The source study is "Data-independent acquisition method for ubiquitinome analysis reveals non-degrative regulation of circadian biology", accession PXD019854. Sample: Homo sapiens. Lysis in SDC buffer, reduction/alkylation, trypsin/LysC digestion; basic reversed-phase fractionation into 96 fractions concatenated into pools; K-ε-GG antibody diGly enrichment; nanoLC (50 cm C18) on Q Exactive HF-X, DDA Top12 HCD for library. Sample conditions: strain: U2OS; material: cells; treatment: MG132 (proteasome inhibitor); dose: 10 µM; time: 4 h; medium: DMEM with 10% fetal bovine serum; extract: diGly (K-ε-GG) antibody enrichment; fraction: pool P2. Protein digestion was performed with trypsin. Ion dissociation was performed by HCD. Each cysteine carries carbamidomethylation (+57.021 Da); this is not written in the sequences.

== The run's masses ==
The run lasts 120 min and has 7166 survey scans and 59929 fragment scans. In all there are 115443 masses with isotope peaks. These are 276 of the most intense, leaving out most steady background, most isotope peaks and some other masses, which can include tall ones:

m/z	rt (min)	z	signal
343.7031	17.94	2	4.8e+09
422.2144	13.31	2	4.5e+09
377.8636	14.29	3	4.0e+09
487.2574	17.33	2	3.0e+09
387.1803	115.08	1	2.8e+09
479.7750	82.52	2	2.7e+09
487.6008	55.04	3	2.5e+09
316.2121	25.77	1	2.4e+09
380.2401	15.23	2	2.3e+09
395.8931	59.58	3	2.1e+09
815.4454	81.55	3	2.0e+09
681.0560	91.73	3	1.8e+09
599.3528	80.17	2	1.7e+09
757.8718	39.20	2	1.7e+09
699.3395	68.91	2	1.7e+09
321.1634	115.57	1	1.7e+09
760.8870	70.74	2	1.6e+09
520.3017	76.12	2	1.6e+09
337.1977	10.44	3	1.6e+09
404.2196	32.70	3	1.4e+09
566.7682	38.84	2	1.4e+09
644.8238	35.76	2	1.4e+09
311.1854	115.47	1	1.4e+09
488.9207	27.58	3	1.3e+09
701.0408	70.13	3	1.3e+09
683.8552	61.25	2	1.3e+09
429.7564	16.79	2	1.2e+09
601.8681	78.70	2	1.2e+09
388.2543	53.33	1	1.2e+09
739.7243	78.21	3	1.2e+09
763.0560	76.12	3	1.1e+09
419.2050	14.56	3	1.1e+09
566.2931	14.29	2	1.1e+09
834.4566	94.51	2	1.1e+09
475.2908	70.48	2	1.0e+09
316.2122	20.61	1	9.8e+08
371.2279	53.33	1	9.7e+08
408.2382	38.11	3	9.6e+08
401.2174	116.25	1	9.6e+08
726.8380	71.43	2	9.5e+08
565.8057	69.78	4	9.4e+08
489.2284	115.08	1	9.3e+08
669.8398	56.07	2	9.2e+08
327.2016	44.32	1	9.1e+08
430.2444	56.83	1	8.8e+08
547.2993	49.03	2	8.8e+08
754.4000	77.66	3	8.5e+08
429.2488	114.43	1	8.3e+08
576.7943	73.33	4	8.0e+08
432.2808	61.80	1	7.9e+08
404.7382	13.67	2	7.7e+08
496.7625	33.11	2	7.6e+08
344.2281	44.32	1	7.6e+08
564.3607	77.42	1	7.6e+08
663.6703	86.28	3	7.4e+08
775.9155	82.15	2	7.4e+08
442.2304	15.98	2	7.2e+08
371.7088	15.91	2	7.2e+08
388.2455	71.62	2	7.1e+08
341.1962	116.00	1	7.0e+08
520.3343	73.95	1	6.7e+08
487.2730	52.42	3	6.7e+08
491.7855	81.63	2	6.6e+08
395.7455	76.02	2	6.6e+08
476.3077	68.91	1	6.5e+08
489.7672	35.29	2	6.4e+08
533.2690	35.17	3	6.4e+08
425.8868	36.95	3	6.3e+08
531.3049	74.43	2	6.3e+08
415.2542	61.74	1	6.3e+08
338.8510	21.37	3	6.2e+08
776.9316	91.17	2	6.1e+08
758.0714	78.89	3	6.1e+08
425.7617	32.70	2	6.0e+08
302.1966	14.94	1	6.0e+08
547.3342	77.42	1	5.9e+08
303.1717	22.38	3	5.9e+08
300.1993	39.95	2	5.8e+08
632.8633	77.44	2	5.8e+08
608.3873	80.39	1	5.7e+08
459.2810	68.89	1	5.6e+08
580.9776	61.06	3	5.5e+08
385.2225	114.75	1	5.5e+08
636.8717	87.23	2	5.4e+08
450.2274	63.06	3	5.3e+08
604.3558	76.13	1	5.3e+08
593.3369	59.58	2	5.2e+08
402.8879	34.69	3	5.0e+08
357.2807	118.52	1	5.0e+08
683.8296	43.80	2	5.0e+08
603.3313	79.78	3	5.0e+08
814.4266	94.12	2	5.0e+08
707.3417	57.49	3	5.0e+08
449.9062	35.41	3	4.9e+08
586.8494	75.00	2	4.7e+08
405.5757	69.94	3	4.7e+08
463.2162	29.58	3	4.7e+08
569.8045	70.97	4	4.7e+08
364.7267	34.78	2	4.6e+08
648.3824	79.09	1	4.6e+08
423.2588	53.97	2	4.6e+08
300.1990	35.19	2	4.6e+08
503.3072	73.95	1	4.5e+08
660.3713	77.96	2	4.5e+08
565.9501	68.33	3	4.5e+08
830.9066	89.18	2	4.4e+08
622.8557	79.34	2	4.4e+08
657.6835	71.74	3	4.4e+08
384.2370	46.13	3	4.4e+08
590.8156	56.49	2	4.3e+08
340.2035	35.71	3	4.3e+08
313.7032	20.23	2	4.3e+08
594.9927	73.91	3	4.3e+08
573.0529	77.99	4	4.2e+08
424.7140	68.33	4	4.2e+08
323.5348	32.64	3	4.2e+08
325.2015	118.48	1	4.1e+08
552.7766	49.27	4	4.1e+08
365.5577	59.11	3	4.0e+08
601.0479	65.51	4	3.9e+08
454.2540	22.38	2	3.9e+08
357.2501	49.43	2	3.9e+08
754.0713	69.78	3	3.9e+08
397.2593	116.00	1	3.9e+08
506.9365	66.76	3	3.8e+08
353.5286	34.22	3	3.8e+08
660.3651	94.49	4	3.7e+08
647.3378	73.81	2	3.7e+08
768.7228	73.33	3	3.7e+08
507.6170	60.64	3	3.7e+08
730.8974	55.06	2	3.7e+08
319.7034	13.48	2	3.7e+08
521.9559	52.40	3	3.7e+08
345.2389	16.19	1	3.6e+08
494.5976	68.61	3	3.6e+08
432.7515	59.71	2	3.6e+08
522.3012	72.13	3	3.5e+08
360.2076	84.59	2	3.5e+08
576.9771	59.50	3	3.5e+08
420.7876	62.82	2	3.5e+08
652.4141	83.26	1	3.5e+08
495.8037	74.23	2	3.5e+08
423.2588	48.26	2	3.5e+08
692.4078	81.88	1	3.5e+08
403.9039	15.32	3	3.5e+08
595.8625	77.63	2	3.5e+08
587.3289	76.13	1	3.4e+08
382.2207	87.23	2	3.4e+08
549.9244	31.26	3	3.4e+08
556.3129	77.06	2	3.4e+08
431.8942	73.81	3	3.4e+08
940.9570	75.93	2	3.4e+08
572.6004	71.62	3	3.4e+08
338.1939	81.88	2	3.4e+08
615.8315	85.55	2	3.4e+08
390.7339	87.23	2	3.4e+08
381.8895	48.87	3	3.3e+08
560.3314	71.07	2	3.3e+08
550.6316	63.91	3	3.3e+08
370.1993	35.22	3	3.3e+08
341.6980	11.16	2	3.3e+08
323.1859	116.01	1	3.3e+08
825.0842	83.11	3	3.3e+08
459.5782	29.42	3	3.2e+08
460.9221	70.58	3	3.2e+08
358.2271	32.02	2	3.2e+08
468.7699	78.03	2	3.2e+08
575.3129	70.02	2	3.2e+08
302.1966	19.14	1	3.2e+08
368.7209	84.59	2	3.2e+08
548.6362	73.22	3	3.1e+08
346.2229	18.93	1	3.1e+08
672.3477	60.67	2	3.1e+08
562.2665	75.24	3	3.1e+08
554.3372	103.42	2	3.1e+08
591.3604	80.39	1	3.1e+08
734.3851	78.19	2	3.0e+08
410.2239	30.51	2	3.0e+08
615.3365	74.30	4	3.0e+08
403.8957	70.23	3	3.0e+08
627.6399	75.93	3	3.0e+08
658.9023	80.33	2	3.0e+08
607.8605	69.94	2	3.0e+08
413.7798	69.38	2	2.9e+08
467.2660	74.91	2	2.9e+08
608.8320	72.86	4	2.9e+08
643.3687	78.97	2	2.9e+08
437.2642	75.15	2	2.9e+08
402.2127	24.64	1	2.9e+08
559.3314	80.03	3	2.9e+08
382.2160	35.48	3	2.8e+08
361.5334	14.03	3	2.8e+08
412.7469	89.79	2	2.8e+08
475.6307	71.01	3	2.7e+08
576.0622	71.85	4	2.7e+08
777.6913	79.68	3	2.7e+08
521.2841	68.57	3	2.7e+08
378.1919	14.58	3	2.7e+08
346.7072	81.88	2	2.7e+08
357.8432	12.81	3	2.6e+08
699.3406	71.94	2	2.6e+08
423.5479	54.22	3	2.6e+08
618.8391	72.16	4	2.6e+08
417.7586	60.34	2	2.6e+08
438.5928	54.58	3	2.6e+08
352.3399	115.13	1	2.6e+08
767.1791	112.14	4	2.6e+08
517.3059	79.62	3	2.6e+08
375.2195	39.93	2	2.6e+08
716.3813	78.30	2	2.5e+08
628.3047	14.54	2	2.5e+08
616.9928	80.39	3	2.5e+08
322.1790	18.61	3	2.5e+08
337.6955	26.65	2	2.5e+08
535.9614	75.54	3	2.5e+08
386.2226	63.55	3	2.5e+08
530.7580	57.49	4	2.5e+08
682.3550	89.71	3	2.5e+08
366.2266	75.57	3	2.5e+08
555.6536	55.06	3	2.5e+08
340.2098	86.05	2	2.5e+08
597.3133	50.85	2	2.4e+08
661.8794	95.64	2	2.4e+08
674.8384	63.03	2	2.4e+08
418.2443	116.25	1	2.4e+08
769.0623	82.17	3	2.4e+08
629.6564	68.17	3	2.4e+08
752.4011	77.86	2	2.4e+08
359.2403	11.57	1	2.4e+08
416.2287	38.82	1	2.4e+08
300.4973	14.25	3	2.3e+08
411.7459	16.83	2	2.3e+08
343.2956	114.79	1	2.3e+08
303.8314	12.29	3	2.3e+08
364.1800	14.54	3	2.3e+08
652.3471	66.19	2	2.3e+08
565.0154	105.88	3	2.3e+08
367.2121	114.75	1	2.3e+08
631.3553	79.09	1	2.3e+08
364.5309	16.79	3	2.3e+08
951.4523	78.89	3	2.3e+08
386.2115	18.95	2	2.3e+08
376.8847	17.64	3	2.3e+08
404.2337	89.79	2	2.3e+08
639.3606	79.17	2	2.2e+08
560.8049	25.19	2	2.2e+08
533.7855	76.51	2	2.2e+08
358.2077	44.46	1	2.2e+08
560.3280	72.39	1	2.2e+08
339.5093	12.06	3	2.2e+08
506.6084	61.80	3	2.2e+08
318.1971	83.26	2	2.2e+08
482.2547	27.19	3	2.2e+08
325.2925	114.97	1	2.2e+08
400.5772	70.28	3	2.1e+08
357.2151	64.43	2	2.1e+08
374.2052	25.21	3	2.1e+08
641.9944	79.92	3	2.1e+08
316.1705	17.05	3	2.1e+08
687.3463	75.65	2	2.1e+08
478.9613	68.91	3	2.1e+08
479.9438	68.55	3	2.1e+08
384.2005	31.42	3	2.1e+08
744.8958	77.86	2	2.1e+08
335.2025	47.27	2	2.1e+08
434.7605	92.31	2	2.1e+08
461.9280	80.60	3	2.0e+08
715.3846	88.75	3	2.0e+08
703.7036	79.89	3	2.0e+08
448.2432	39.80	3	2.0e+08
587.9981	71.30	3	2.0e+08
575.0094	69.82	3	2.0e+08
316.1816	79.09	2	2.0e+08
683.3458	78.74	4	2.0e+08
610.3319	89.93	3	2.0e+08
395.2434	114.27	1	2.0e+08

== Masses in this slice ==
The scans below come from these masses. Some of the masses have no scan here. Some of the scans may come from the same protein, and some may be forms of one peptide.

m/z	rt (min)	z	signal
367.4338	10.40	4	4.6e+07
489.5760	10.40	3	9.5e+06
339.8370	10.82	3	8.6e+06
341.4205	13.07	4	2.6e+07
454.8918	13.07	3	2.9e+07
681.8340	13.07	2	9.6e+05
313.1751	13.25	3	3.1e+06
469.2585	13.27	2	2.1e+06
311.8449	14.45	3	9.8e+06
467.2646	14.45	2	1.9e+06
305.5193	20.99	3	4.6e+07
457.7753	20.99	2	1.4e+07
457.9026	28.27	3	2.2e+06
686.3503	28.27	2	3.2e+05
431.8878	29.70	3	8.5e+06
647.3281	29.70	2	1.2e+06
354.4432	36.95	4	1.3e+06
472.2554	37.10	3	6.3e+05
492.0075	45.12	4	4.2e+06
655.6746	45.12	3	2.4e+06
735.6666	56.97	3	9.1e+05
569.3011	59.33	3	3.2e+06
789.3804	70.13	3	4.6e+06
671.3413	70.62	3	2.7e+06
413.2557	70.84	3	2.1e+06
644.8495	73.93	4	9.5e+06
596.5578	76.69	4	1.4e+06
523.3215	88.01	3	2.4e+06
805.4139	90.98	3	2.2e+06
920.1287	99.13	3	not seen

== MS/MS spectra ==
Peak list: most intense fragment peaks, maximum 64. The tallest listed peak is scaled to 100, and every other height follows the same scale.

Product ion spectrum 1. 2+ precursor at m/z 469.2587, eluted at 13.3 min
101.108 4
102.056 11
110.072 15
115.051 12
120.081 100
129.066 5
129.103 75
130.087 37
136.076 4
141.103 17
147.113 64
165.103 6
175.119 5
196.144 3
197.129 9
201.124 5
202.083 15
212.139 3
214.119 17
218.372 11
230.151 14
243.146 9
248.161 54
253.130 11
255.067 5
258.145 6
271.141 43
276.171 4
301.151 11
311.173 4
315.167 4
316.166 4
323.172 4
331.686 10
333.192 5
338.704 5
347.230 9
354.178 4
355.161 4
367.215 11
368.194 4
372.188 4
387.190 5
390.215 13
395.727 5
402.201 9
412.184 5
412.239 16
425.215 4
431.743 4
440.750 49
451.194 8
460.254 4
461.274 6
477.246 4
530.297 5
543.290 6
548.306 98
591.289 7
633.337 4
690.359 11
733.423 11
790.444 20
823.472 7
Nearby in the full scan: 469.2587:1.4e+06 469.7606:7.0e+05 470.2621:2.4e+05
Interpretation: FK(gg)SNVTK
Confidence in the match: near certain
Peak labels: 101.108 -> Imm-K | 120.081 -> Imm-F | 129.103 -> y1-H2O | 130.087 -> y1-NH3 | 147.113 -> y1 | 201.124 -> int. VT | 202.083 -> int. SN | 214.119 -> int. NV | 230.151 -> y2-H2O | 248.161 -> y2 | 301.151 -> int. SNV | 315.167 -> int. NVT | 347.230 -> y3 | 390.215 -> b2 | 395.727 -> y6 2+ | 402.201 -> int. SNVT | 460.254 -> parent-H2O 2+ | 461.274 -> y4 | 477.246 -> b3 | 530.297 -> y5-H2O | 543.290 -> int. K(gg)SNV | 548.306 -> y5 | 591.289 -> b4 | 690.359 -> b5 | 790.444 -> y6

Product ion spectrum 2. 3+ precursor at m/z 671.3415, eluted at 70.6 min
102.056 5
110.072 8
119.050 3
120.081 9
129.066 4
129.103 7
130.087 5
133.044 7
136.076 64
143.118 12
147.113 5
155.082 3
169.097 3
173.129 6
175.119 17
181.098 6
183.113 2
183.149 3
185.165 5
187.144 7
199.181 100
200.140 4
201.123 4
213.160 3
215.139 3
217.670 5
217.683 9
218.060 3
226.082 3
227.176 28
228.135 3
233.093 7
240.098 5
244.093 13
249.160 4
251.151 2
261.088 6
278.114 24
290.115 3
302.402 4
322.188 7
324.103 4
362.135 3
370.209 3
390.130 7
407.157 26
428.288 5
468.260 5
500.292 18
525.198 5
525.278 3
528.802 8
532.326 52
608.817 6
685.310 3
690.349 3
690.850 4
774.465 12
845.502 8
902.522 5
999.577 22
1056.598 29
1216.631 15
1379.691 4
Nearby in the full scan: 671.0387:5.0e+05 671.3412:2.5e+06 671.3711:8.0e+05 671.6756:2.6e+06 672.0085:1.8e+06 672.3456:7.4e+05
Interpretation: LIYNEYCGPGAK(gg)PLFR
Confidence in the match: near certain
Peak labels: 102.056 -> Imm-E | 120.081 -> Imm-F | 129.066 -> int. GA | 133.044 -> Imm-C(cam) | 136.076 -> Imm-Y | 155.082 -> int. GP | 175.119 -> y1 | 199.181 -> a2 | 218.060 -> int. CG | 226.082 -> int. NE-H2O | 227.176 -> b2 | 244.093 -> int. NE | 278.114 -> int. YN | 322.188 -> y2 | 324.103 -> int. YC | 407.157 -> int. YNE | 468.260 -> int. PGAK(gg) | 500.292 -> y8 2+ | 528.802 -> y9 2+ | 532.326 -> y4 | 608.817 -> y10 2+ | 690.349 -> y11 2+ | 690.850 -> y11 2+ M+1 | 774.465 -> y5 | 845.502 -> y6 | 902.522 -> y7 | 999.577 -> y8 | 1056.598 -> y9 | 1216.631 -> y10 | 1379.691 -> y11

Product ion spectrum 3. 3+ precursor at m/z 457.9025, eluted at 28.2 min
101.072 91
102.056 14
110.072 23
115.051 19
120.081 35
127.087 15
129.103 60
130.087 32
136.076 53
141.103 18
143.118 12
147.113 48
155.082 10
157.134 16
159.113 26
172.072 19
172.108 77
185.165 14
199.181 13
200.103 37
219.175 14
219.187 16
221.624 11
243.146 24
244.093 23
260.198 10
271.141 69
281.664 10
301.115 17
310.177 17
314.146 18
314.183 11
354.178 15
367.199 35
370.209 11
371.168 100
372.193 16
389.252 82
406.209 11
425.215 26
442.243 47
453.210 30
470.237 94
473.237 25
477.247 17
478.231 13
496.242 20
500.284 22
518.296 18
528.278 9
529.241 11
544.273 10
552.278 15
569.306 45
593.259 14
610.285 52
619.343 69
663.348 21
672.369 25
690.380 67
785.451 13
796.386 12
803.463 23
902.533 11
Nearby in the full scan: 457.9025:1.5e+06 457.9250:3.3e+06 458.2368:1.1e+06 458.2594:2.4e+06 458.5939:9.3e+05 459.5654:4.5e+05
Interpretation: YK(gg)AVSVNEGYK
Confidence in the match: near certain
Peak labels: 102.056 -> Imm-E | 129.103 -> y1-H2O | 130.087 -> y1-NH3 | 136.076 -> Imm-Y | 147.113 -> y1 | 310.177 -> y2 | 367.199 -> y3 | 406.209 -> b2 | 477.247 -> b3 | 478.231 -> y4-H2O | 496.242 -> y4 | 593.259 -> y5-NH3 | 610.285 -> y5 | 663.348 -> b5 | 796.386 -> y7

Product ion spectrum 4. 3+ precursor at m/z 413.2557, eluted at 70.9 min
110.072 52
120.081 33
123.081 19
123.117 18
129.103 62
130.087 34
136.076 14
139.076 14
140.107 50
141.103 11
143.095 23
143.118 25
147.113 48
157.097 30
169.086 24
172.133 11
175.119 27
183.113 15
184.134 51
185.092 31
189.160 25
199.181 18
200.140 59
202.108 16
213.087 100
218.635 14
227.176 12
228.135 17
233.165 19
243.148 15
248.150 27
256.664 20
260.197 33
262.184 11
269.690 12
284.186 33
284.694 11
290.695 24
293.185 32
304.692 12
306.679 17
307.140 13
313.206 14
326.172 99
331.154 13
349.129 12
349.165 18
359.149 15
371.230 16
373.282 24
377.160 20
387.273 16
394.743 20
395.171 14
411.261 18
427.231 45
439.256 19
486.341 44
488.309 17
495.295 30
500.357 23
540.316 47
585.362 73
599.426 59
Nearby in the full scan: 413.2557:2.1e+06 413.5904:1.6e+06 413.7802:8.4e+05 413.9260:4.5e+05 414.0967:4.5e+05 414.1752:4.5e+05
Interpretation: SPK(gg)ILPDILK
Confidence in the match: near certain
Peak labels: 129.103 -> y1-H2O | 130.087 -> y1-NH3 | 147.113 -> y1 | 157.097 -> a2 | 185.092 -> b2 | 260.197 -> y2 | 293.185 -> y5 2+ | 326.172 -> int. LPD | 373.282 -> y3 | 427.231 -> b3 | 439.256 -> int. ILPD | 488.309 -> y4 | 540.316 -> b4 | 585.362 -> y5

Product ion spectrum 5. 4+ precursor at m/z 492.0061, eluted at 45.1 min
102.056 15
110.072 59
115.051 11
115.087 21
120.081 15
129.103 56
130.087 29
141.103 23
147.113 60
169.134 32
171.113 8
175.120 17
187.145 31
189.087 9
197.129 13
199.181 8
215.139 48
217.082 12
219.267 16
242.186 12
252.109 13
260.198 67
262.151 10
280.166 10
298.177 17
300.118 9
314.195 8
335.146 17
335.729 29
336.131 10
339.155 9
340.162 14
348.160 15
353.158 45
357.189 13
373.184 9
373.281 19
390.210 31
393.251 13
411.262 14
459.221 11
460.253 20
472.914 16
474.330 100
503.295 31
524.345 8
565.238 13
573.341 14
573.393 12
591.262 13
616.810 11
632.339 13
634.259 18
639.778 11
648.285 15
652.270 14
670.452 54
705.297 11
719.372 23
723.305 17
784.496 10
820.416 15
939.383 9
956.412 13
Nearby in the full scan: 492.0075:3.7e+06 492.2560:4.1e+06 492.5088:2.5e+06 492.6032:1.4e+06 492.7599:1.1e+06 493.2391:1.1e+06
Interpretation: TNHPDSASEK(gg)NPVTLLK
Confidence in the match: near certain
Peak labels: 102.056 -> Imm-E | 110.072 -> Imm-H | 129.103 -> y1-H2O | 130.087 -> y1-NH3 | 147.113 -> y1 | 169.134 -> int. PV-CO | 187.145 -> y3 2+ | 189.087 -> int. SE-CO | 197.129 -> int. PV | 215.139 -> int. TL | 217.082 -> int. SE | 242.186 -> y2-H2O | 252.109 -> int. NH | 260.198 -> y2 | 280.166 -> int. PVT-H2O | 298.177 -> int. PVT | 300.118 -> int. PDS | 335.146 -> b3-H2O | 335.729 -> y6 2+ | 336.131 -> b3-NH3 | 353.158 -> b3 | 357.189 -> int. K(gg)N | 373.281 -> y3 | 411.262 -> int. PVTL | 459.221 -> int. SEK(gg) | 474.330 -> y4 | 524.345 -> int. PVTLL | 565.238 -> b5 | 573.393 -> y5 | 591.262 -> b10 2+ | 634.259 -> b6-H2O | 639.778 -> b11-NH3 2+ | 648.285 -> b11 2+ | 652.270 -> b6 | 670.452 -> y6 | 705.297 -> b7-H2O | 723.305 -> b7 | 784.496 -> y7 | 939.383 -> b9

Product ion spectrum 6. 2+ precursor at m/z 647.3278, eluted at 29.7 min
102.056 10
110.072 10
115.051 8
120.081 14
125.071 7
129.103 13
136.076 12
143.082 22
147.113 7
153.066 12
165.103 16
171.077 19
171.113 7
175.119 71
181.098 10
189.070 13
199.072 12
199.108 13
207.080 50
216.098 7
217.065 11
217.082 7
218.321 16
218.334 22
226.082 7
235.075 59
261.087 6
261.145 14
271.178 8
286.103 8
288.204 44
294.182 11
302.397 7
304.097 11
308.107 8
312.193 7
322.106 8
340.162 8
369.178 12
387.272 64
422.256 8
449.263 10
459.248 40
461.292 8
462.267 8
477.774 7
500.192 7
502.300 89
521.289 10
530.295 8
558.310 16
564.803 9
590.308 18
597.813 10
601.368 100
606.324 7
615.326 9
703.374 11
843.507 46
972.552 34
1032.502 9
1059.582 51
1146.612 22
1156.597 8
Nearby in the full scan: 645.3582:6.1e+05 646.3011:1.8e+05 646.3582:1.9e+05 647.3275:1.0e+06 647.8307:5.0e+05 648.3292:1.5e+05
Interpretation: M(ox)SSEK(gg)VDVLR
Confidence in the match: near certain
Peak labels: 102.056 -> Imm-E | 171.077 -> b2-CH4SO | 175.119 -> y1 | 199.072 -> int. SE-H2O | 207.080 -> a2 | 217.065 -> b2-H2O | 217.082 -> int. SE | 235.075 -> b2 | 271.178 -> y2-NH3 | 288.204 -> y2 | 304.097 -> b3-H2O | 322.106 -> b3 | 387.272 -> y3 | 422.256 -> y6 2+ | 477.774 -> y7-H2O 2+ | 502.300 -> y4 | 521.289 -> y8-H2O 2+ | 530.295 -> y8 2+ | 564.803 -> y9-H2O 2+ | 601.368 -> y5 | 615.326 -> parent-CH4SO 2+ | 843.507 -> y6 | 972.552 -> y7 | 1059.582 -> y8 | 1146.612 -> y9

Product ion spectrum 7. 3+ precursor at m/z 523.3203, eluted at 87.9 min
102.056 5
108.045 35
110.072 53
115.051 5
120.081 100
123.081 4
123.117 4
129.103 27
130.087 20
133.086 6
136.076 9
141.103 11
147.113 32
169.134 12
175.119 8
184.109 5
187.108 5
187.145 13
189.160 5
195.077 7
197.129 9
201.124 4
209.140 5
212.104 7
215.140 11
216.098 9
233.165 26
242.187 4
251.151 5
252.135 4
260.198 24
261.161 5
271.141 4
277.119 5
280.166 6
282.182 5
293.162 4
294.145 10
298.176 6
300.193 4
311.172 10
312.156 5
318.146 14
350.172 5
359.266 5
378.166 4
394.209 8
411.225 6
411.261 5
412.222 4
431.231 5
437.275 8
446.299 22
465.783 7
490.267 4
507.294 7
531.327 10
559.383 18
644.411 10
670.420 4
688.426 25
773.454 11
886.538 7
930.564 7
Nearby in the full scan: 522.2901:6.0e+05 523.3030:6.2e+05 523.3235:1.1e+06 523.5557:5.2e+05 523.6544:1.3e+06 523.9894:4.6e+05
Interpretation: NPVTLLK(gg)ELSVIK
Confidence in the match: near certain
Peak labels: 102.056 -> Imm-E | 129.103 -> y1-H2O | 130.087 -> y1-NH3 | 147.113 -> y1 | 184.109 -> a2 | 195.077 -> b2-NH3 | 212.104 -> b2 | 215.140 -> y4-NH3 2+ | 242.187 -> y2-H2O | 260.198 -> y2 | 280.166 -> int. PVT-H2O | 282.182 -> int. LSV-H2O | 293.162 -> b3-H2O | 294.145 -> b3-NH3 | 298.176 -> int. PVT | 300.193 -> int. LSV | 311.172 -> b3 | 359.266 -> y3 | 394.209 -> b4-H2O | 411.261 -> int. PVTL | 412.222 -> b4 | 446.299 -> y4 | 465.783 -> y7 2+ | 507.294 -> b5-H2O | 559.383 -> y5 | 670.420 -> y6-H2O | 688.426 -> y6 | 930.564 -> y7

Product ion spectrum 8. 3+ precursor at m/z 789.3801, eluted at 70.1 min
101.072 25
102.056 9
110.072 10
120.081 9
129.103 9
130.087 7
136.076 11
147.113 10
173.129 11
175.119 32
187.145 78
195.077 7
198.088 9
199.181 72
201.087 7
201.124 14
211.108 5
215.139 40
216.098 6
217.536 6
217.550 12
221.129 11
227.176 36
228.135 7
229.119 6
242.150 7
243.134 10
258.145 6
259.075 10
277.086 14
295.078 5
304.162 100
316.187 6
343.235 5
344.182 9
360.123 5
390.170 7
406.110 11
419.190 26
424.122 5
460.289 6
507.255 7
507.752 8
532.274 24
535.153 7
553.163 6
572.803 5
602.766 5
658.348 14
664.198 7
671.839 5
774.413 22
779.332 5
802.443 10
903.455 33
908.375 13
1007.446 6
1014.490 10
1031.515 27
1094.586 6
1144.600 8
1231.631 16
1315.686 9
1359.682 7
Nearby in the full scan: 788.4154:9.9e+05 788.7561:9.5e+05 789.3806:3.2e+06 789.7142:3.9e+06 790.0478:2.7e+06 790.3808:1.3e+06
Interpretation: LLEM(ox)M(ox)EEVQSLQEK(gg)IDER
Confidence in the match: near certain
Peak labels: 101.072 -> Imm-Q | 102.056 -> Imm-E | 173.129 -> int. SL-CO | 175.119 -> y1 | 198.088 -> int. QS-H2O | 199.181 -> a2 | 201.124 -> int. SL | 211.108 -> int. EV-H2O | 215.139 -> int. LE-CO | 216.098 -> int. QS | 227.176 -> b2 | 228.135 -> int. VQ | 229.119 -> int. EV | 242.150 -> int. LQ | 243.134 -> int. LE | 259.075 -> int. EM(ox)-H2O | 277.086 -> int. EM(ox) | 295.078 -> int. M(ox)M(ox) | 304.162 -> y2 | 390.170 -> int. LEM(ox) | 406.110 -> int. EM(ox)M(ox)-H2O | 419.190 -> y3 | 424.122 -> int. EM(ox)M(ox) | 507.255 -> y7-H2O 2+ | 507.752 -> y7-NH3 2+ | 532.274 -> y4 | 553.163 -> int. EM(ox)M(ox)E | 572.803 -> y8 2+ | 671.839 -> y10-NH3 2+ | 774.413 -> y5 | 779.332 -> b6 | 903.455 -> y6 | 908.375 -> b7 | 1007.446 -> b8 | 1014.490 -> y7-NH3 | 1031.515 -> y7 | 1144.600 -> y8 | 1231.631 -> y9 | 1359.682 -> y10

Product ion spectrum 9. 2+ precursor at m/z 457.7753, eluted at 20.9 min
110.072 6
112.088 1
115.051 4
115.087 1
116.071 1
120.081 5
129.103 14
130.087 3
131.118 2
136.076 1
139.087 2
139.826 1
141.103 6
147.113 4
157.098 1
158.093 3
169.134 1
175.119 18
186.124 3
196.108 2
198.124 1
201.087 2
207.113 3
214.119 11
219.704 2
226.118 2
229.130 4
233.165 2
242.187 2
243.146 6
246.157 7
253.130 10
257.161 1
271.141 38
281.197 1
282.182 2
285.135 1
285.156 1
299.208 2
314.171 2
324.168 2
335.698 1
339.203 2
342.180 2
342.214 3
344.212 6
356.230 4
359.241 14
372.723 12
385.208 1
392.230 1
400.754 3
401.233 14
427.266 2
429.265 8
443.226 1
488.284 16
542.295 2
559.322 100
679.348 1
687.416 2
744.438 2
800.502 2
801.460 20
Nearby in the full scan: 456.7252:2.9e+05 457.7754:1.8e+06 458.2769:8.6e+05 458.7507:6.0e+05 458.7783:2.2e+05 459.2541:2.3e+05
Interpretation: QVKAELAR
Confidence in the match: near certain
Peak labels: 112.088 -> Imm-R-NH3 | 158.093 -> y1-NH3 | 175.119 -> y1 | 201.087 -> int. AE | 229.130 -> y2-NH3 | 246.157 -> y2 | 299.208 -> int. VKA | 314.171 -> int. AEL | 335.698 -> y6-NH3 2+ | 339.203 -> b3-NH3 | 342.214 -> y3-NH3 | 344.212 -> y6 2+ | 356.230 -> b3 | 359.241 -> y3 | 385.208 -> int. AELA | 427.266 -> b4 | 488.284 -> y4 | 542.295 -> y5-NH3 | 559.322 -> y5 | 687.416 -> y6

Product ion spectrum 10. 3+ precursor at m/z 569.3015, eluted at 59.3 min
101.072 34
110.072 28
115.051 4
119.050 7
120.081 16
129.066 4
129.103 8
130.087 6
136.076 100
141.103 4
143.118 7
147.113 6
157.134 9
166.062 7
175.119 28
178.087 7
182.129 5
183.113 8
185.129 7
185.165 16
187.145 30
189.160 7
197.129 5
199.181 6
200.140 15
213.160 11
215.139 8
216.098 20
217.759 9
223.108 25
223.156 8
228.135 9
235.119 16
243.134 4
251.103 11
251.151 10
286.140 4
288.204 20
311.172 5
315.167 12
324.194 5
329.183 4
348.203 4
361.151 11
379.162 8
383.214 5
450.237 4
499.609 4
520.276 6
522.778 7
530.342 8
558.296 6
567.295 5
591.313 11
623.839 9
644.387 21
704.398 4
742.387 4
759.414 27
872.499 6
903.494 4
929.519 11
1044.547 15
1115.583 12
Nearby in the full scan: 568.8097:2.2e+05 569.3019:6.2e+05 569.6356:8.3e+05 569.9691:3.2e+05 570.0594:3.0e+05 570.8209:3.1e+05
Interpretation: no reliable match

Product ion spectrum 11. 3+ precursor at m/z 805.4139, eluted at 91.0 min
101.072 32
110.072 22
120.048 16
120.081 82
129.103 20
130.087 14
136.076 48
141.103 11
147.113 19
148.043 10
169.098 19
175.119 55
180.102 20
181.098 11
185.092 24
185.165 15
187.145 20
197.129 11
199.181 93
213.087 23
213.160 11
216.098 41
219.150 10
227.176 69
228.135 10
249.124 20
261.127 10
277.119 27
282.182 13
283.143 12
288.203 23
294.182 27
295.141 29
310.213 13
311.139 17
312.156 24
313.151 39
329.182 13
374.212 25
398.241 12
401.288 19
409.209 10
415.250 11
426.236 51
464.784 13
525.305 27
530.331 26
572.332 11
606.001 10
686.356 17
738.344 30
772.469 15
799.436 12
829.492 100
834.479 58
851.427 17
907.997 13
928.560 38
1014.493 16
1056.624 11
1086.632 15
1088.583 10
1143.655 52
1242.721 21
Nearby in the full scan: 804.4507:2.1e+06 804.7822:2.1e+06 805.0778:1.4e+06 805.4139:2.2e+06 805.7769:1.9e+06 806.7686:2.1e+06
Interpretation: DPVSK(gg)TPALVFEYINNTDFK at M+2
Confidence in the match: very likely
Peak labels: 120.081 -> Imm-F | 129.103 -> y1-H2O | 130.087 -> y1-NH3 | 136.076 -> Imm-Y | 147.113 -> y1 | 185.092 -> a2 | 213.087 -> b2 | 282.182 -> int. PAL | 294.182 -> y2 | 312.156 -> b3 | 409.209 -> y3 | 738.344 -> y6 | 851.427 -> y7 | 1014.493 -> y8

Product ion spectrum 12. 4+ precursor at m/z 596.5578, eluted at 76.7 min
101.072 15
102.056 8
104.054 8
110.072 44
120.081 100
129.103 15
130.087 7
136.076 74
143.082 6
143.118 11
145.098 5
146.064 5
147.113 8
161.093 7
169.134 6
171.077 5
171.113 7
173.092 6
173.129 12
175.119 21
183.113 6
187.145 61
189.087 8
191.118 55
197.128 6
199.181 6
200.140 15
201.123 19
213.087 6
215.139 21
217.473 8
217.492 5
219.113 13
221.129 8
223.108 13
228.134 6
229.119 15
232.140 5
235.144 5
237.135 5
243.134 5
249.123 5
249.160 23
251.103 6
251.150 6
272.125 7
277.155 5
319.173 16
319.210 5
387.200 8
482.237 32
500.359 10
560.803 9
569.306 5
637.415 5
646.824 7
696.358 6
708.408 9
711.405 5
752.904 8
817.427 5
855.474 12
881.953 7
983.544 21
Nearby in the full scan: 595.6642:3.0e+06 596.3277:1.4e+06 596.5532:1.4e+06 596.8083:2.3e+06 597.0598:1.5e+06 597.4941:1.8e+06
Interpretation: AFTSTLEK(gg)VGDHQFLLYSGR
Confidence in the match: near certain
Peak labels: 101.072 -> Imm-Q | 102.056 -> Imm-E | 110.072 -> Imm-H | 120.081 -> Imm-F | 136.076 -> Imm-Y | 161.093 -> int. TS-CO | 171.077 -> int. TS-H2O | 175.119 -> y1 | 187.145 -> int. TL-CO | 189.087 -> int. TS | 191.118 -> a2 | 197.128 -> int. TL-H2O | 215.139 -> int. TL | 219.113 -> b2 | 221.129 -> int. FT-CO | 223.108 -> int. YS-CO | 232.140 -> y2 | 243.134 -> int. LE | 249.123 -> int. FT | 249.160 -> int. LY-CO | 251.103 -> int. YS | 272.125 -> int. VGD | 277.155 -> int. LY | 319.173 -> y3 | 482.237 -> y4 | 560.803 -> y9 2+ | 646.824 -> y11 2+ | 696.358 -> y12 2+ | 708.408 -> y6 | 817.427 -> y13 2+ | 855.474 -> y7 | 881.953 -> y14 2+

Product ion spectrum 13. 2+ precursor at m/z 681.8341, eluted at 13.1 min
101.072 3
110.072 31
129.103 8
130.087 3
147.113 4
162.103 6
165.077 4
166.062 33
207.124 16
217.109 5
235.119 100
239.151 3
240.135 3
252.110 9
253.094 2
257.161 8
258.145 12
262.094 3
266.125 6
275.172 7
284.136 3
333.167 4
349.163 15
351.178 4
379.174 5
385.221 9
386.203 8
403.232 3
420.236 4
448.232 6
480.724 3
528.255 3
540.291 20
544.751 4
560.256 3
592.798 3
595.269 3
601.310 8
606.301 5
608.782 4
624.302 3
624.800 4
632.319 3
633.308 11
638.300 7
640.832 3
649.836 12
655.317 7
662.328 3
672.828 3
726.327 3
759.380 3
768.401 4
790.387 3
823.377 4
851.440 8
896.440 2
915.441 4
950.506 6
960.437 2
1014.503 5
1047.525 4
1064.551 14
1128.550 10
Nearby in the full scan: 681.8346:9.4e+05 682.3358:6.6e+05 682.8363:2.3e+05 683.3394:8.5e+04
Interpretation: PHNVM(ox)IDHQQK
Confidence in the match: near certain
Peak labels: 101.072 -> Imm-Q | 110.072 -> Imm-H | 129.103 -> y1-H2O | 130.087 -> y1-NH3 | 147.113 -> y1 | 207.124 -> a2 | 217.109 -> b2-H2O | 235.119 -> b2 | 252.110 -> int. HN | 253.094 -> int. DH | 257.161 -> y2-H2O | 258.145 -> y2-NH3 | 266.125 -> int. HQ | 275.172 -> y2 | 349.163 -> b3 | 351.178 -> int. HNV | 385.221 -> y3-H2O | 386.203 -> y3-NH3 | 403.232 -> y3 | 420.236 -> a4 | 448.232 -> b4 | 480.724 -> b8 2+ | 540.291 -> y4 | 544.751 -> b9 2+ | 595.269 -> b5 | 601.310 -> y10-CH4SO 2+ | 608.782 -> b10 2+ | 624.302 -> y10-H2O 2+ | 624.800 -> y10-NH3 2+ | 633.308 -> y10 2+ | 649.836 -> parent-CH4SO 2+ | 655.317 -> y5 | 672.828 -> parent-H2O 2+ | 759.380 -> b7-CH4SO | 768.401 -> y6 | 823.377 -> b7 | 851.440 -> y7-CH4SO | 896.440 -> b8-CH4SO | 915.441 -> y7 | 950.506 -> y8-CH4SO | 960.437 -> b8 | 1014.503 -> y8 | 1064.551 -> y9-CH4SO | 1128.550 -> y9

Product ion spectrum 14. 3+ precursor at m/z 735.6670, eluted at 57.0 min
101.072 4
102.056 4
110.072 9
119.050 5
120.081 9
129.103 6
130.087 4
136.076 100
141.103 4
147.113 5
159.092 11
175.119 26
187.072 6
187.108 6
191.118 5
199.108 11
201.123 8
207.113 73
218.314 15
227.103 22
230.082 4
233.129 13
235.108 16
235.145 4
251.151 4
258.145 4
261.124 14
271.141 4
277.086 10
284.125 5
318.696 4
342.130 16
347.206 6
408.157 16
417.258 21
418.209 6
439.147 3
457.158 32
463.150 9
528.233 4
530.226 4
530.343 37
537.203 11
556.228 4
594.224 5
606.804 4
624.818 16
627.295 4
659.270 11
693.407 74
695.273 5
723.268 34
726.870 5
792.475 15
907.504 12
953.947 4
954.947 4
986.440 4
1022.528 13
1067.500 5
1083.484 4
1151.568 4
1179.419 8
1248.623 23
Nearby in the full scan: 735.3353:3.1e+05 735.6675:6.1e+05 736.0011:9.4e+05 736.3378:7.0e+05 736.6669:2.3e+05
Interpretation: AYPYM(ox)EGEPEDDVYLK(gg)R
Confidence in the match: near certain
Peak labels: 102.056 -> Imm-E | 136.076 -> Imm-Y | 175.119 -> y1 | 187.072 -> int. EG | 199.108 -> int. EP-CO | 207.113 -> a2 | 227.103 -> int. EP | 233.129 -> int. YP-CO | 235.108 -> b2 | 261.124 -> int. YP | 277.086 -> int. M(ox)E | 284.125 -> int. GEP | 342.130 -> int. PED | 347.206 -> y4 2+ | 408.157 -> int. PYM(ox) | 417.258 -> y2 | 457.158 -> int. PEDD | 463.150 -> int. M(ox)EGE | 530.343 -> y3 | 537.203 -> int. PYM(ox)E | 556.228 -> int. PEDDV | 594.224 -> int. PYM(ox)EG | 624.818 -> y9 2+ | 693.407 -> y4 | 723.268 -> int. PYM(ox)EGE | 792.475 -> y5 | 907.504 -> y6 | 1022.528 -> y7 | 1151.568 -> y8 | 1248.623 -> y9

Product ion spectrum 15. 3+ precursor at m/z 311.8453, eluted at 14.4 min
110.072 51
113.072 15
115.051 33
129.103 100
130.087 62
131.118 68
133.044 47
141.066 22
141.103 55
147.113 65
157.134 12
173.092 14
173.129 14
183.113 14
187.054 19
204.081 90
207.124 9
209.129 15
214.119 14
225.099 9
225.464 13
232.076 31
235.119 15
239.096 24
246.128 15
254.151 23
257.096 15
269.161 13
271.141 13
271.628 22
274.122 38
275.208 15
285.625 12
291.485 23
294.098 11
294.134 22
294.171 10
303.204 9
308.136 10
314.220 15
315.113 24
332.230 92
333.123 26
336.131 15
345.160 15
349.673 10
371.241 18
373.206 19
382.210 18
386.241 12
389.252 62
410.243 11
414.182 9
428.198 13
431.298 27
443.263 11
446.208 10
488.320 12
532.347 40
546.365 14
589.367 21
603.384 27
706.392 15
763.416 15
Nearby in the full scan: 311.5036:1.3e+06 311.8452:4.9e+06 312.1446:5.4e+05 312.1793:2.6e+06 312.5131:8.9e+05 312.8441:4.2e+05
Interpretation: ICATVK(gg)K
Confidence in the match: very likely
Peak labels: 129.103 -> y1-H2O | 130.087 -> y1-NH3 | 133.044 -> Imm-C(cam) | 147.113 -> y1 | 246.128 -> a2 | 274.122 -> b2 | 345.160 -> b3 | 371.241 -> y2-H2O | 389.252 -> y2 | 428.198 -> b4-H2O | 446.208 -> b4 | 488.320 -> y3 | 589.367 -> y4

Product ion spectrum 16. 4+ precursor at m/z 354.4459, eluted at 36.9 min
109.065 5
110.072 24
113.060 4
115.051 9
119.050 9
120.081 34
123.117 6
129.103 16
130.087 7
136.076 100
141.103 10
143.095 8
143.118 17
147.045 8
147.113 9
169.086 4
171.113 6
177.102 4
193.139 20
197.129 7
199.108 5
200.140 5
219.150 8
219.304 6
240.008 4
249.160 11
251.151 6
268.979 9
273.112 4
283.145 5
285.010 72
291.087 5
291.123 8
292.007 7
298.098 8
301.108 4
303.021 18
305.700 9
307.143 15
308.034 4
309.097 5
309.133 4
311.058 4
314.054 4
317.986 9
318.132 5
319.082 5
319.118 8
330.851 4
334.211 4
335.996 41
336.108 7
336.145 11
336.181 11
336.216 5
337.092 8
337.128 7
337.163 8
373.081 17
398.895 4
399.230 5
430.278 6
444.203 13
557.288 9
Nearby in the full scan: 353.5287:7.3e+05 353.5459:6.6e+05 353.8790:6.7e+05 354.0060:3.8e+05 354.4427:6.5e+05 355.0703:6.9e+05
Interpretation: YPEK(gg)LIIHCK
Confidence in the match: very likely
Peak labels: 110.072 -> Imm-H | 129.103 -> y1-H2O | 130.087 -> y1-NH3 | 136.076 -> Imm-Y | 147.113 -> y1 | 307.143 -> y2 | 444.203 -> y3 | 557.288 -> y4

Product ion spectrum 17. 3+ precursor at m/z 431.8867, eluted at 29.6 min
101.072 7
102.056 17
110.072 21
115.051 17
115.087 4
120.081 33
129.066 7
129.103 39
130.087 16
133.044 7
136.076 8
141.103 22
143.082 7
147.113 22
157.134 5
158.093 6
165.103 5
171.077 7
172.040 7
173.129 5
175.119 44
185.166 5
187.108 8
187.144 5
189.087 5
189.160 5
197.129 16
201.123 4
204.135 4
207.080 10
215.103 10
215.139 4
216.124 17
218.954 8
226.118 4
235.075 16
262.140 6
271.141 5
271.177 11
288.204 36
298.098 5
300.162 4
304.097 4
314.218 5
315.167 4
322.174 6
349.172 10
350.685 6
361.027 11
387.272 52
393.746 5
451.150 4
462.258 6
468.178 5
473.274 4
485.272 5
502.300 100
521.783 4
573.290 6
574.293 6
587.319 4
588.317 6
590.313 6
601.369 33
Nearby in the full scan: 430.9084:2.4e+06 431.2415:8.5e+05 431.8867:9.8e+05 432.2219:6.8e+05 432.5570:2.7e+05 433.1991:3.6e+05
Same neutral mass as scan 6, in a different charge state and at about the same time. Recurring here: scan 6's b2, y1, y2, y3, y4 and y5.
Interpretation: M(ox)SSEK(gg)VDVLR
Confidence in the match: near certain
Peak labels: 102.056 -> Imm-E | 158.093 -> y1-NH3 | 171.077 -> b2-CH4SO | 175.119 -> y1 | 187.108 -> int. VD-CO | 207.080 -> a2 | 215.103 -> int. VD | 235.075 -> b2 | 271.177 -> y2-NH3 | 288.204 -> y2 | 304.097 -> b3-H2O | 387.272 -> y3 | 451.150 -> b4 | 485.272 -> y4-NH3 | 502.300 -> y4 | 521.783 -> y8-NH3 2+ | 601.369 -> y5

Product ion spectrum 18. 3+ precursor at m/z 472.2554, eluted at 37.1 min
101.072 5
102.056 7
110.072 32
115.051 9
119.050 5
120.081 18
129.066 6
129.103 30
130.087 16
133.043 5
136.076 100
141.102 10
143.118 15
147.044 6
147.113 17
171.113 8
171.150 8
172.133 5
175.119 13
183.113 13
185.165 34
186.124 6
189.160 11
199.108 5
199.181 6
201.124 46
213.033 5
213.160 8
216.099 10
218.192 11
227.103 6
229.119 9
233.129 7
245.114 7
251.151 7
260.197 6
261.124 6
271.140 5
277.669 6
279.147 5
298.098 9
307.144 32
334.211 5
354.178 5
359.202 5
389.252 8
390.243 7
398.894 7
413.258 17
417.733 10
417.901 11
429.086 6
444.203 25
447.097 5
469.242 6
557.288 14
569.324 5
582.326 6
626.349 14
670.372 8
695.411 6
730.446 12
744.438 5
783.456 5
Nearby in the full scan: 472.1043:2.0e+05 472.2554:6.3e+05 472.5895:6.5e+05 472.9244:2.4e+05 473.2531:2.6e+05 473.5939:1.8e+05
The same neutral mass as scan 16, in a different charge state and at about the same time. Recurring here: scan 16's y1, y2, y3 and y4.
Interpretation: YPEK(gg)LIIHCK
Confidence in the match: near certain
Peak labels: 102.056 -> Imm-E | 110.072 -> Imm-H | 129.103 -> y1-H2O | 130.087 -> y1-NH3 | 133.043 -> Imm-C(cam) | 136.076 -> Imm-Y | 147.113 -> y1 | 233.129 -> a2 | 261.124 -> b2 | 279.147 -> y4 2+ | 307.144 -> y2 | 417.901 -> y9 3+ | 444.203 -> y3 | 469.242 -> int. PEK(gg) | 557.288 -> y4 | 582.326 -> int. PEK(gg)L | 626.349 -> y9 2+ | 670.372 -> y5 | 695.411 -> int. PEK(gg)LI | 783.456 -> y6

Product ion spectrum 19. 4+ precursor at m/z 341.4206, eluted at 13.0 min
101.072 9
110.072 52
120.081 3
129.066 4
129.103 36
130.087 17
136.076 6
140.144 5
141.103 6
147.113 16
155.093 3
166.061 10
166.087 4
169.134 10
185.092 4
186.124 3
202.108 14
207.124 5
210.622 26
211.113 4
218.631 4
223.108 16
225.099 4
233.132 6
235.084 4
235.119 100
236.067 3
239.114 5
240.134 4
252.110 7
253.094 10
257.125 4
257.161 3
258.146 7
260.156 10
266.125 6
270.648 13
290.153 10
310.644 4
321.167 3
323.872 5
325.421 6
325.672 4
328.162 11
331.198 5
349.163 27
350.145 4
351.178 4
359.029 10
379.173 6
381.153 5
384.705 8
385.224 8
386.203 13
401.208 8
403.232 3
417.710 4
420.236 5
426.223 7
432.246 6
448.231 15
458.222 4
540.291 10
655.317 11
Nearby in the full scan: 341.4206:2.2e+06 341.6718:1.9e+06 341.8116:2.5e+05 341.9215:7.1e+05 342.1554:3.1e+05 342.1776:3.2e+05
The same neutral mass as scan 13, in a different charge state and at about the same time. The peaks in common include that scan's b2, b3, b4, y1, y3, y4 and y5.
Interpretation: PHNVM(ox)IDHQQK
Confidence in the match: near certain
Peak labels: 101.072 -> Imm-Q | 110.072 -> Imm-H | 129.103 -> y1-H2O | 130.087 -> y1-NH3 | 147.113 -> y1 | 207.124 -> a2 | 225.099 -> int. DH-CO | 235.119 -> b2 | 252.110 -> int. HN | 253.094 -> int. DH | 257.125 -> int. QQ | 257.161 -> y2-H2O | 258.146 -> y2-NH3 | 266.125 -> int. HQ | 270.648 -> y4 2+ | 321.167 -> a3 | 325.421 -> parent-CH4SO 4+ | 325.672 -> parent-CH4SO 4+ M+1 | 328.162 -> y5 2+ | 349.163 -> b3 | 351.178 -> int. HNV | 381.153 -> int. DHQ | 384.705 -> y6 2+ | 386.203 -> y3-NH3 | 403.232 -> y3 | 420.236 -> a4 | 426.223 -> y7-CH4SO 2+ | 448.231 -> b4 | 458.222 -> y7 2+ | 540.291 -> y4 | 655.317 -> y5

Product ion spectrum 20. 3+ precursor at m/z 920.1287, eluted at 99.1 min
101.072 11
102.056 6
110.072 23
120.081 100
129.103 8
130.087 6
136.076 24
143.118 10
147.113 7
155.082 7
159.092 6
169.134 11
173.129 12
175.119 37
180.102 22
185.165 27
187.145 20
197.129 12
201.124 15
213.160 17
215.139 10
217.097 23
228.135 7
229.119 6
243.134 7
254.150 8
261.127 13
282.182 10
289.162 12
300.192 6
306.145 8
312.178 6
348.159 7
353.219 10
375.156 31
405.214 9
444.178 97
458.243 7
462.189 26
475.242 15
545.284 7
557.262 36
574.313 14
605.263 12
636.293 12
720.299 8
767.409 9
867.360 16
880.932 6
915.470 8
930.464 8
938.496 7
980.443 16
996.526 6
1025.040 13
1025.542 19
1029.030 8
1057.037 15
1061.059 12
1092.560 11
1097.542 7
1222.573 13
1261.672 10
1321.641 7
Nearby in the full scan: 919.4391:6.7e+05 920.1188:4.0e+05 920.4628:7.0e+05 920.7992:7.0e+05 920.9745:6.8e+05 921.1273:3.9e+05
Interpretation: no peptide assigned

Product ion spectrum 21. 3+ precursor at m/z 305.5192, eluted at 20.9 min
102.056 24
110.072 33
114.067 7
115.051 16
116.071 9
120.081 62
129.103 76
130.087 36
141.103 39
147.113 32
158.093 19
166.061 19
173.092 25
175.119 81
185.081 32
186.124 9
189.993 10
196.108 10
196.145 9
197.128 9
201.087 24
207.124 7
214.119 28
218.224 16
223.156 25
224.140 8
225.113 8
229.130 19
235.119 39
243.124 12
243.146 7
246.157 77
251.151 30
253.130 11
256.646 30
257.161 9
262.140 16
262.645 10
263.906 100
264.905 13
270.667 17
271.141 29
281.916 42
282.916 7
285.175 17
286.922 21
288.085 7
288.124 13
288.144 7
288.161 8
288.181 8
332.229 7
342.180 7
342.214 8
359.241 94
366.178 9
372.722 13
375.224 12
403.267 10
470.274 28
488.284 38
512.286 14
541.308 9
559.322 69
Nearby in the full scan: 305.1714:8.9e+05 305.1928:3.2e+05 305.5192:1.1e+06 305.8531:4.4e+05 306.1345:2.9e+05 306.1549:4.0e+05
The same neutral mass as scan 9, in a different charge state and at about the same time. The peaks in common include scan 9's y1, y2, y3, y4 and y5.
Interpretation: QVKAELAR
Confidence in the match: near certain
Peak labels: 102.056 -> Imm-E | 158.093 -> y1-NH3 | 175.119 -> y1 | 229.130 -> y2-NH3 | 246.157 -> y2 | 342.214 -> y3-NH3 | 359.241 -> y3 | 470.274 -> y4-H2O | 488.284 -> y4 | 541.308 -> y5-H2O | 559.322 -> y5

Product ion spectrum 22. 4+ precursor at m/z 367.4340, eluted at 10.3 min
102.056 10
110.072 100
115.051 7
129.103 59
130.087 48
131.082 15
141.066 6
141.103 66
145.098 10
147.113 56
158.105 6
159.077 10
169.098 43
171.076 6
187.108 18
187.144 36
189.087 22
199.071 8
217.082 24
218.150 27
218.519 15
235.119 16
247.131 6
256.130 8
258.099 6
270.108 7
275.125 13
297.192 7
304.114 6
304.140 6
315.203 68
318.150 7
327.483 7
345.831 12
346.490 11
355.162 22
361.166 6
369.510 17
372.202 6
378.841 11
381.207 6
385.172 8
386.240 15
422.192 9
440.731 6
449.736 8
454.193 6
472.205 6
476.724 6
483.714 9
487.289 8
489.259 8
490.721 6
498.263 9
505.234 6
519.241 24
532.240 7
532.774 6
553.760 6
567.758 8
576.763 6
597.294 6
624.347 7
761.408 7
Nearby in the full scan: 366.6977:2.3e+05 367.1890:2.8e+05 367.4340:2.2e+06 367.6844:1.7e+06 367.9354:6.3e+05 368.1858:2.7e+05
Interpretation: PASESPHHHTAPAK
Confidence in the match: near certain
Peak labels: 102.056 -> Imm-E | 110.072 -> Imm-H | 129.103 -> y1-H2O | 130.087 -> y1-NH3 | 131.082 -> int. AS-CO | 141.066 -> int. AS-H2O | 141.103 -> a2 | 147.113 -> y1 | 158.105 -> y3 2+ | 159.077 -> int. AS | 169.098 -> b2 | 189.087 -> int. SE-CO | 199.071 -> int. SE-H2O | 217.082 -> int. SE | 218.150 -> y2 | 235.119 -> int. PH | 247.131 -> int. HH-CO | 256.130 -> b3 | 275.125 -> int. HH | 297.192 -> y3-H2O | 304.114 -> int. SES | 315.203 -> y3 | 327.483 -> b9 3+ | 361.166 -> b10 3+ | 372.202 -> y7-H2O 2+ | 381.207 -> y7 2+ | 385.172 -> b4 | 386.240 -> y4 | 422.192 -> b8 2+ | 440.731 -> y8-H2O 2+ | 449.736 -> y8 2+ | 454.193 -> b5-H2O | 472.205 -> b5 | 487.289 -> y5 | 489.259 -> y9-H2O 2+ | 490.721 -> b9 2+ | 498.263 -> y9 2+ | 532.240 -> b10-H2O 2+ | 532.774 -> y10-H2O 2+ | 567.758 -> b11-H2O 2+ | 576.763 -> b11 2+ | 597.294 -> y11-H2O 2+ | 624.347 -> y6 | 761.408 -> y7

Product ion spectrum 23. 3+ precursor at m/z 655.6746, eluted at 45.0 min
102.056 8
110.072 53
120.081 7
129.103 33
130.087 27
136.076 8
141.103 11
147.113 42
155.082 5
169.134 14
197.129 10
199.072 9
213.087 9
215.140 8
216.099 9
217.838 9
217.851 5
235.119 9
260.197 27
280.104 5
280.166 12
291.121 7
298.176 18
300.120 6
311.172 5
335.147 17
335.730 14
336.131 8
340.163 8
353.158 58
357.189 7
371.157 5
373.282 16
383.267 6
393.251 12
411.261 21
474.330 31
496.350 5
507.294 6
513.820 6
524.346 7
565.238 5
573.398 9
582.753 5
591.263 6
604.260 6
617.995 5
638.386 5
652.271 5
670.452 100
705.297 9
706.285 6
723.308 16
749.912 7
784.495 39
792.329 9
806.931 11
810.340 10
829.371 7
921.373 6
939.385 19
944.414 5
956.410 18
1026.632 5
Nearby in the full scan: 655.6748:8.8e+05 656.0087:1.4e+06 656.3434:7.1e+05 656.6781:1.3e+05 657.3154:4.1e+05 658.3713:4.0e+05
Same neutral mass as scan 5, at another charge and at about the same time. Shared peaks include scan 5's y1, y2, y3, y4, y5, y6, y6 2+ and y7.
Interpretation: TNHPDSASEK(gg)NPVTLLK
Confidence in the match: near certain
Peak labels: 102.056 -> Imm-E | 110.072 -> Imm-H | 129.103 -> y1-H2O | 130.087 -> y1-NH3 | 147.113 -> y1 | 169.134 -> int. PV-CO | 197.129 -> int. PV | 199.072 -> b2-NH3 | 213.087 -> int. PD | 215.140 -> int. TL | 216.099 -> b2 | 235.119 -> int. HP | 260.197 -> y2 | 280.166 -> int. PVT-H2O | 298.176 -> int. PVT | 300.120 -> int. PDS | 311.172 -> int. NPV | 335.147 -> b3-H2O | 335.730 -> y6 2+ | 336.131 -> b3-NH3 | 353.158 -> b3 | 357.189 -> int. K(gg)N | 371.157 -> int. PDSA | 373.282 -> y3 | 411.261 -> int. PVTL | 474.330 -> y4 | 513.820 -> y8 2+ | 524.346 -> int. PVTLL | 565.238 -> b5 | 573.398 -> y5 | 582.753 -> b10-NH3 2+ | 591.263 -> b10 2+ | 652.271 -> b6 | 670.452 -> y6 | 705.297 -> b7-H2O | 706.285 -> b7-NH3 | 723.308 -> b7 | 784.495 -> y7 | 792.329 -> b8-H2O | 806.931 -> y14 2+ | 810.340 -> b8 | 921.373 -> b9-H2O | 939.385 -> b9 | 1026.632 -> y8

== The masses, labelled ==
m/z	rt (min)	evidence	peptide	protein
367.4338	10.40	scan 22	PASESPHHHTAPAK	CBS
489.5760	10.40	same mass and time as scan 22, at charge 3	PASESPHHHTAPAK	CBS
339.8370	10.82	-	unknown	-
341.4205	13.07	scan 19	PHNVM(ox)IDHQQK	CSNK2A2
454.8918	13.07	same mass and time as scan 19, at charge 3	PHNVM(ox)IDHQQK	CSNK2A2
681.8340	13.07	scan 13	PHNVM(ox)IDHQQK	CSNK2A2
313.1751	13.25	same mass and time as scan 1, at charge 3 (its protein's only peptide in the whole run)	FK(gg)SNVTK	PRELID1 (rests on one peptide)
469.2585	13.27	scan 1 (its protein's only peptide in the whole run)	FK(gg)SNVTK	PRELID1 (rests on one peptide)
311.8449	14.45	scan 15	ICATVK(gg)K	SKA2
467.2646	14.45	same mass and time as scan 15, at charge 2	ICATVK(gg)K	SKA2
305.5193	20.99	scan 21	QVKAELAR	SCYL1
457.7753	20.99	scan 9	QVKAELAR	SCYL1
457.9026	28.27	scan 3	YK(gg)AVSVNEGYK	MTMR12
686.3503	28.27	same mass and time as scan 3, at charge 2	YK(gg)AVSVNEGYK	MTMR12
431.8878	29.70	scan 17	M(ox)SSEK(gg)VDVLR	CBS
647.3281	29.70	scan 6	M(ox)SSEK(gg)VDVLR	CBS
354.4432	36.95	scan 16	YPEK(gg)LIIHCK	MTMR12
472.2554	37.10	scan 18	YPEK(gg)LIIHCK	MTMR12
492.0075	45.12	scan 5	TNHPDSASEK(gg)NPVTLLK	SKA2
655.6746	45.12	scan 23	TNHPDSASEK(gg)NPVTLLK	SKA2
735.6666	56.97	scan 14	AYPYM(ox)EGEPEDDVYLK(gg)R	MRPL1
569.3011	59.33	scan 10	unknown	-
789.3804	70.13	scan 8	LLEM(ox)M(ox)EEVQSLQEK(gg)IDER	MTMR12
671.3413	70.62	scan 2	LIYNEYCGPGAK(gg)PLFR	KIAA2013
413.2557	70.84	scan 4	SPK(gg)ILPDILK	CBS
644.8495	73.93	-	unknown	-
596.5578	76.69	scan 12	AFTSTLEK(gg)VGDHQFLLYSGR	KIAA2013
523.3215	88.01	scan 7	NPVTLLK(gg)ELSVIK	SKA2
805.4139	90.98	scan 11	DPVSK(gg)TPALVFEYINNTDFK at M+2	CSNK2A2
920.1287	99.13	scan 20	unknown	-

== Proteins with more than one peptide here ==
- Scans 2 and 12: 2 peptides of Uncharacterized protein KIAA2013 (KIAA2013, Q8IYS2). These scans cover residues 231-250 and 612-627 of its 634 residues.
- Scans 3, 8, 16 and 18: 3 peptides of Myotubularin-related protein 12 (MTMR12, Q9C0I1). These scans cover residues 135-144, 224-234 and 664-681 of its 747 residues.
- Scans 4, 6, 17 and 22: 3 peptides of Cystathionine beta-synthase (CBS, P35520). These scans cover residues 59-82 and 173-182 of its 551 residues.
- Scans 5, 7, 15 and 23: 3 peptides of Spindle and kinetochore-associated protein 2 (SKA2, Q8WVK7). These scans cover residues 32-54 and 78-84 of its 121 residues.
- Scans 11, 13 and 19: 2 peptides of Casein kinase II subunit alpha' (CSNK2A2, P19784). These scans cover residues 104-123 and 160-170 of its 350 residues.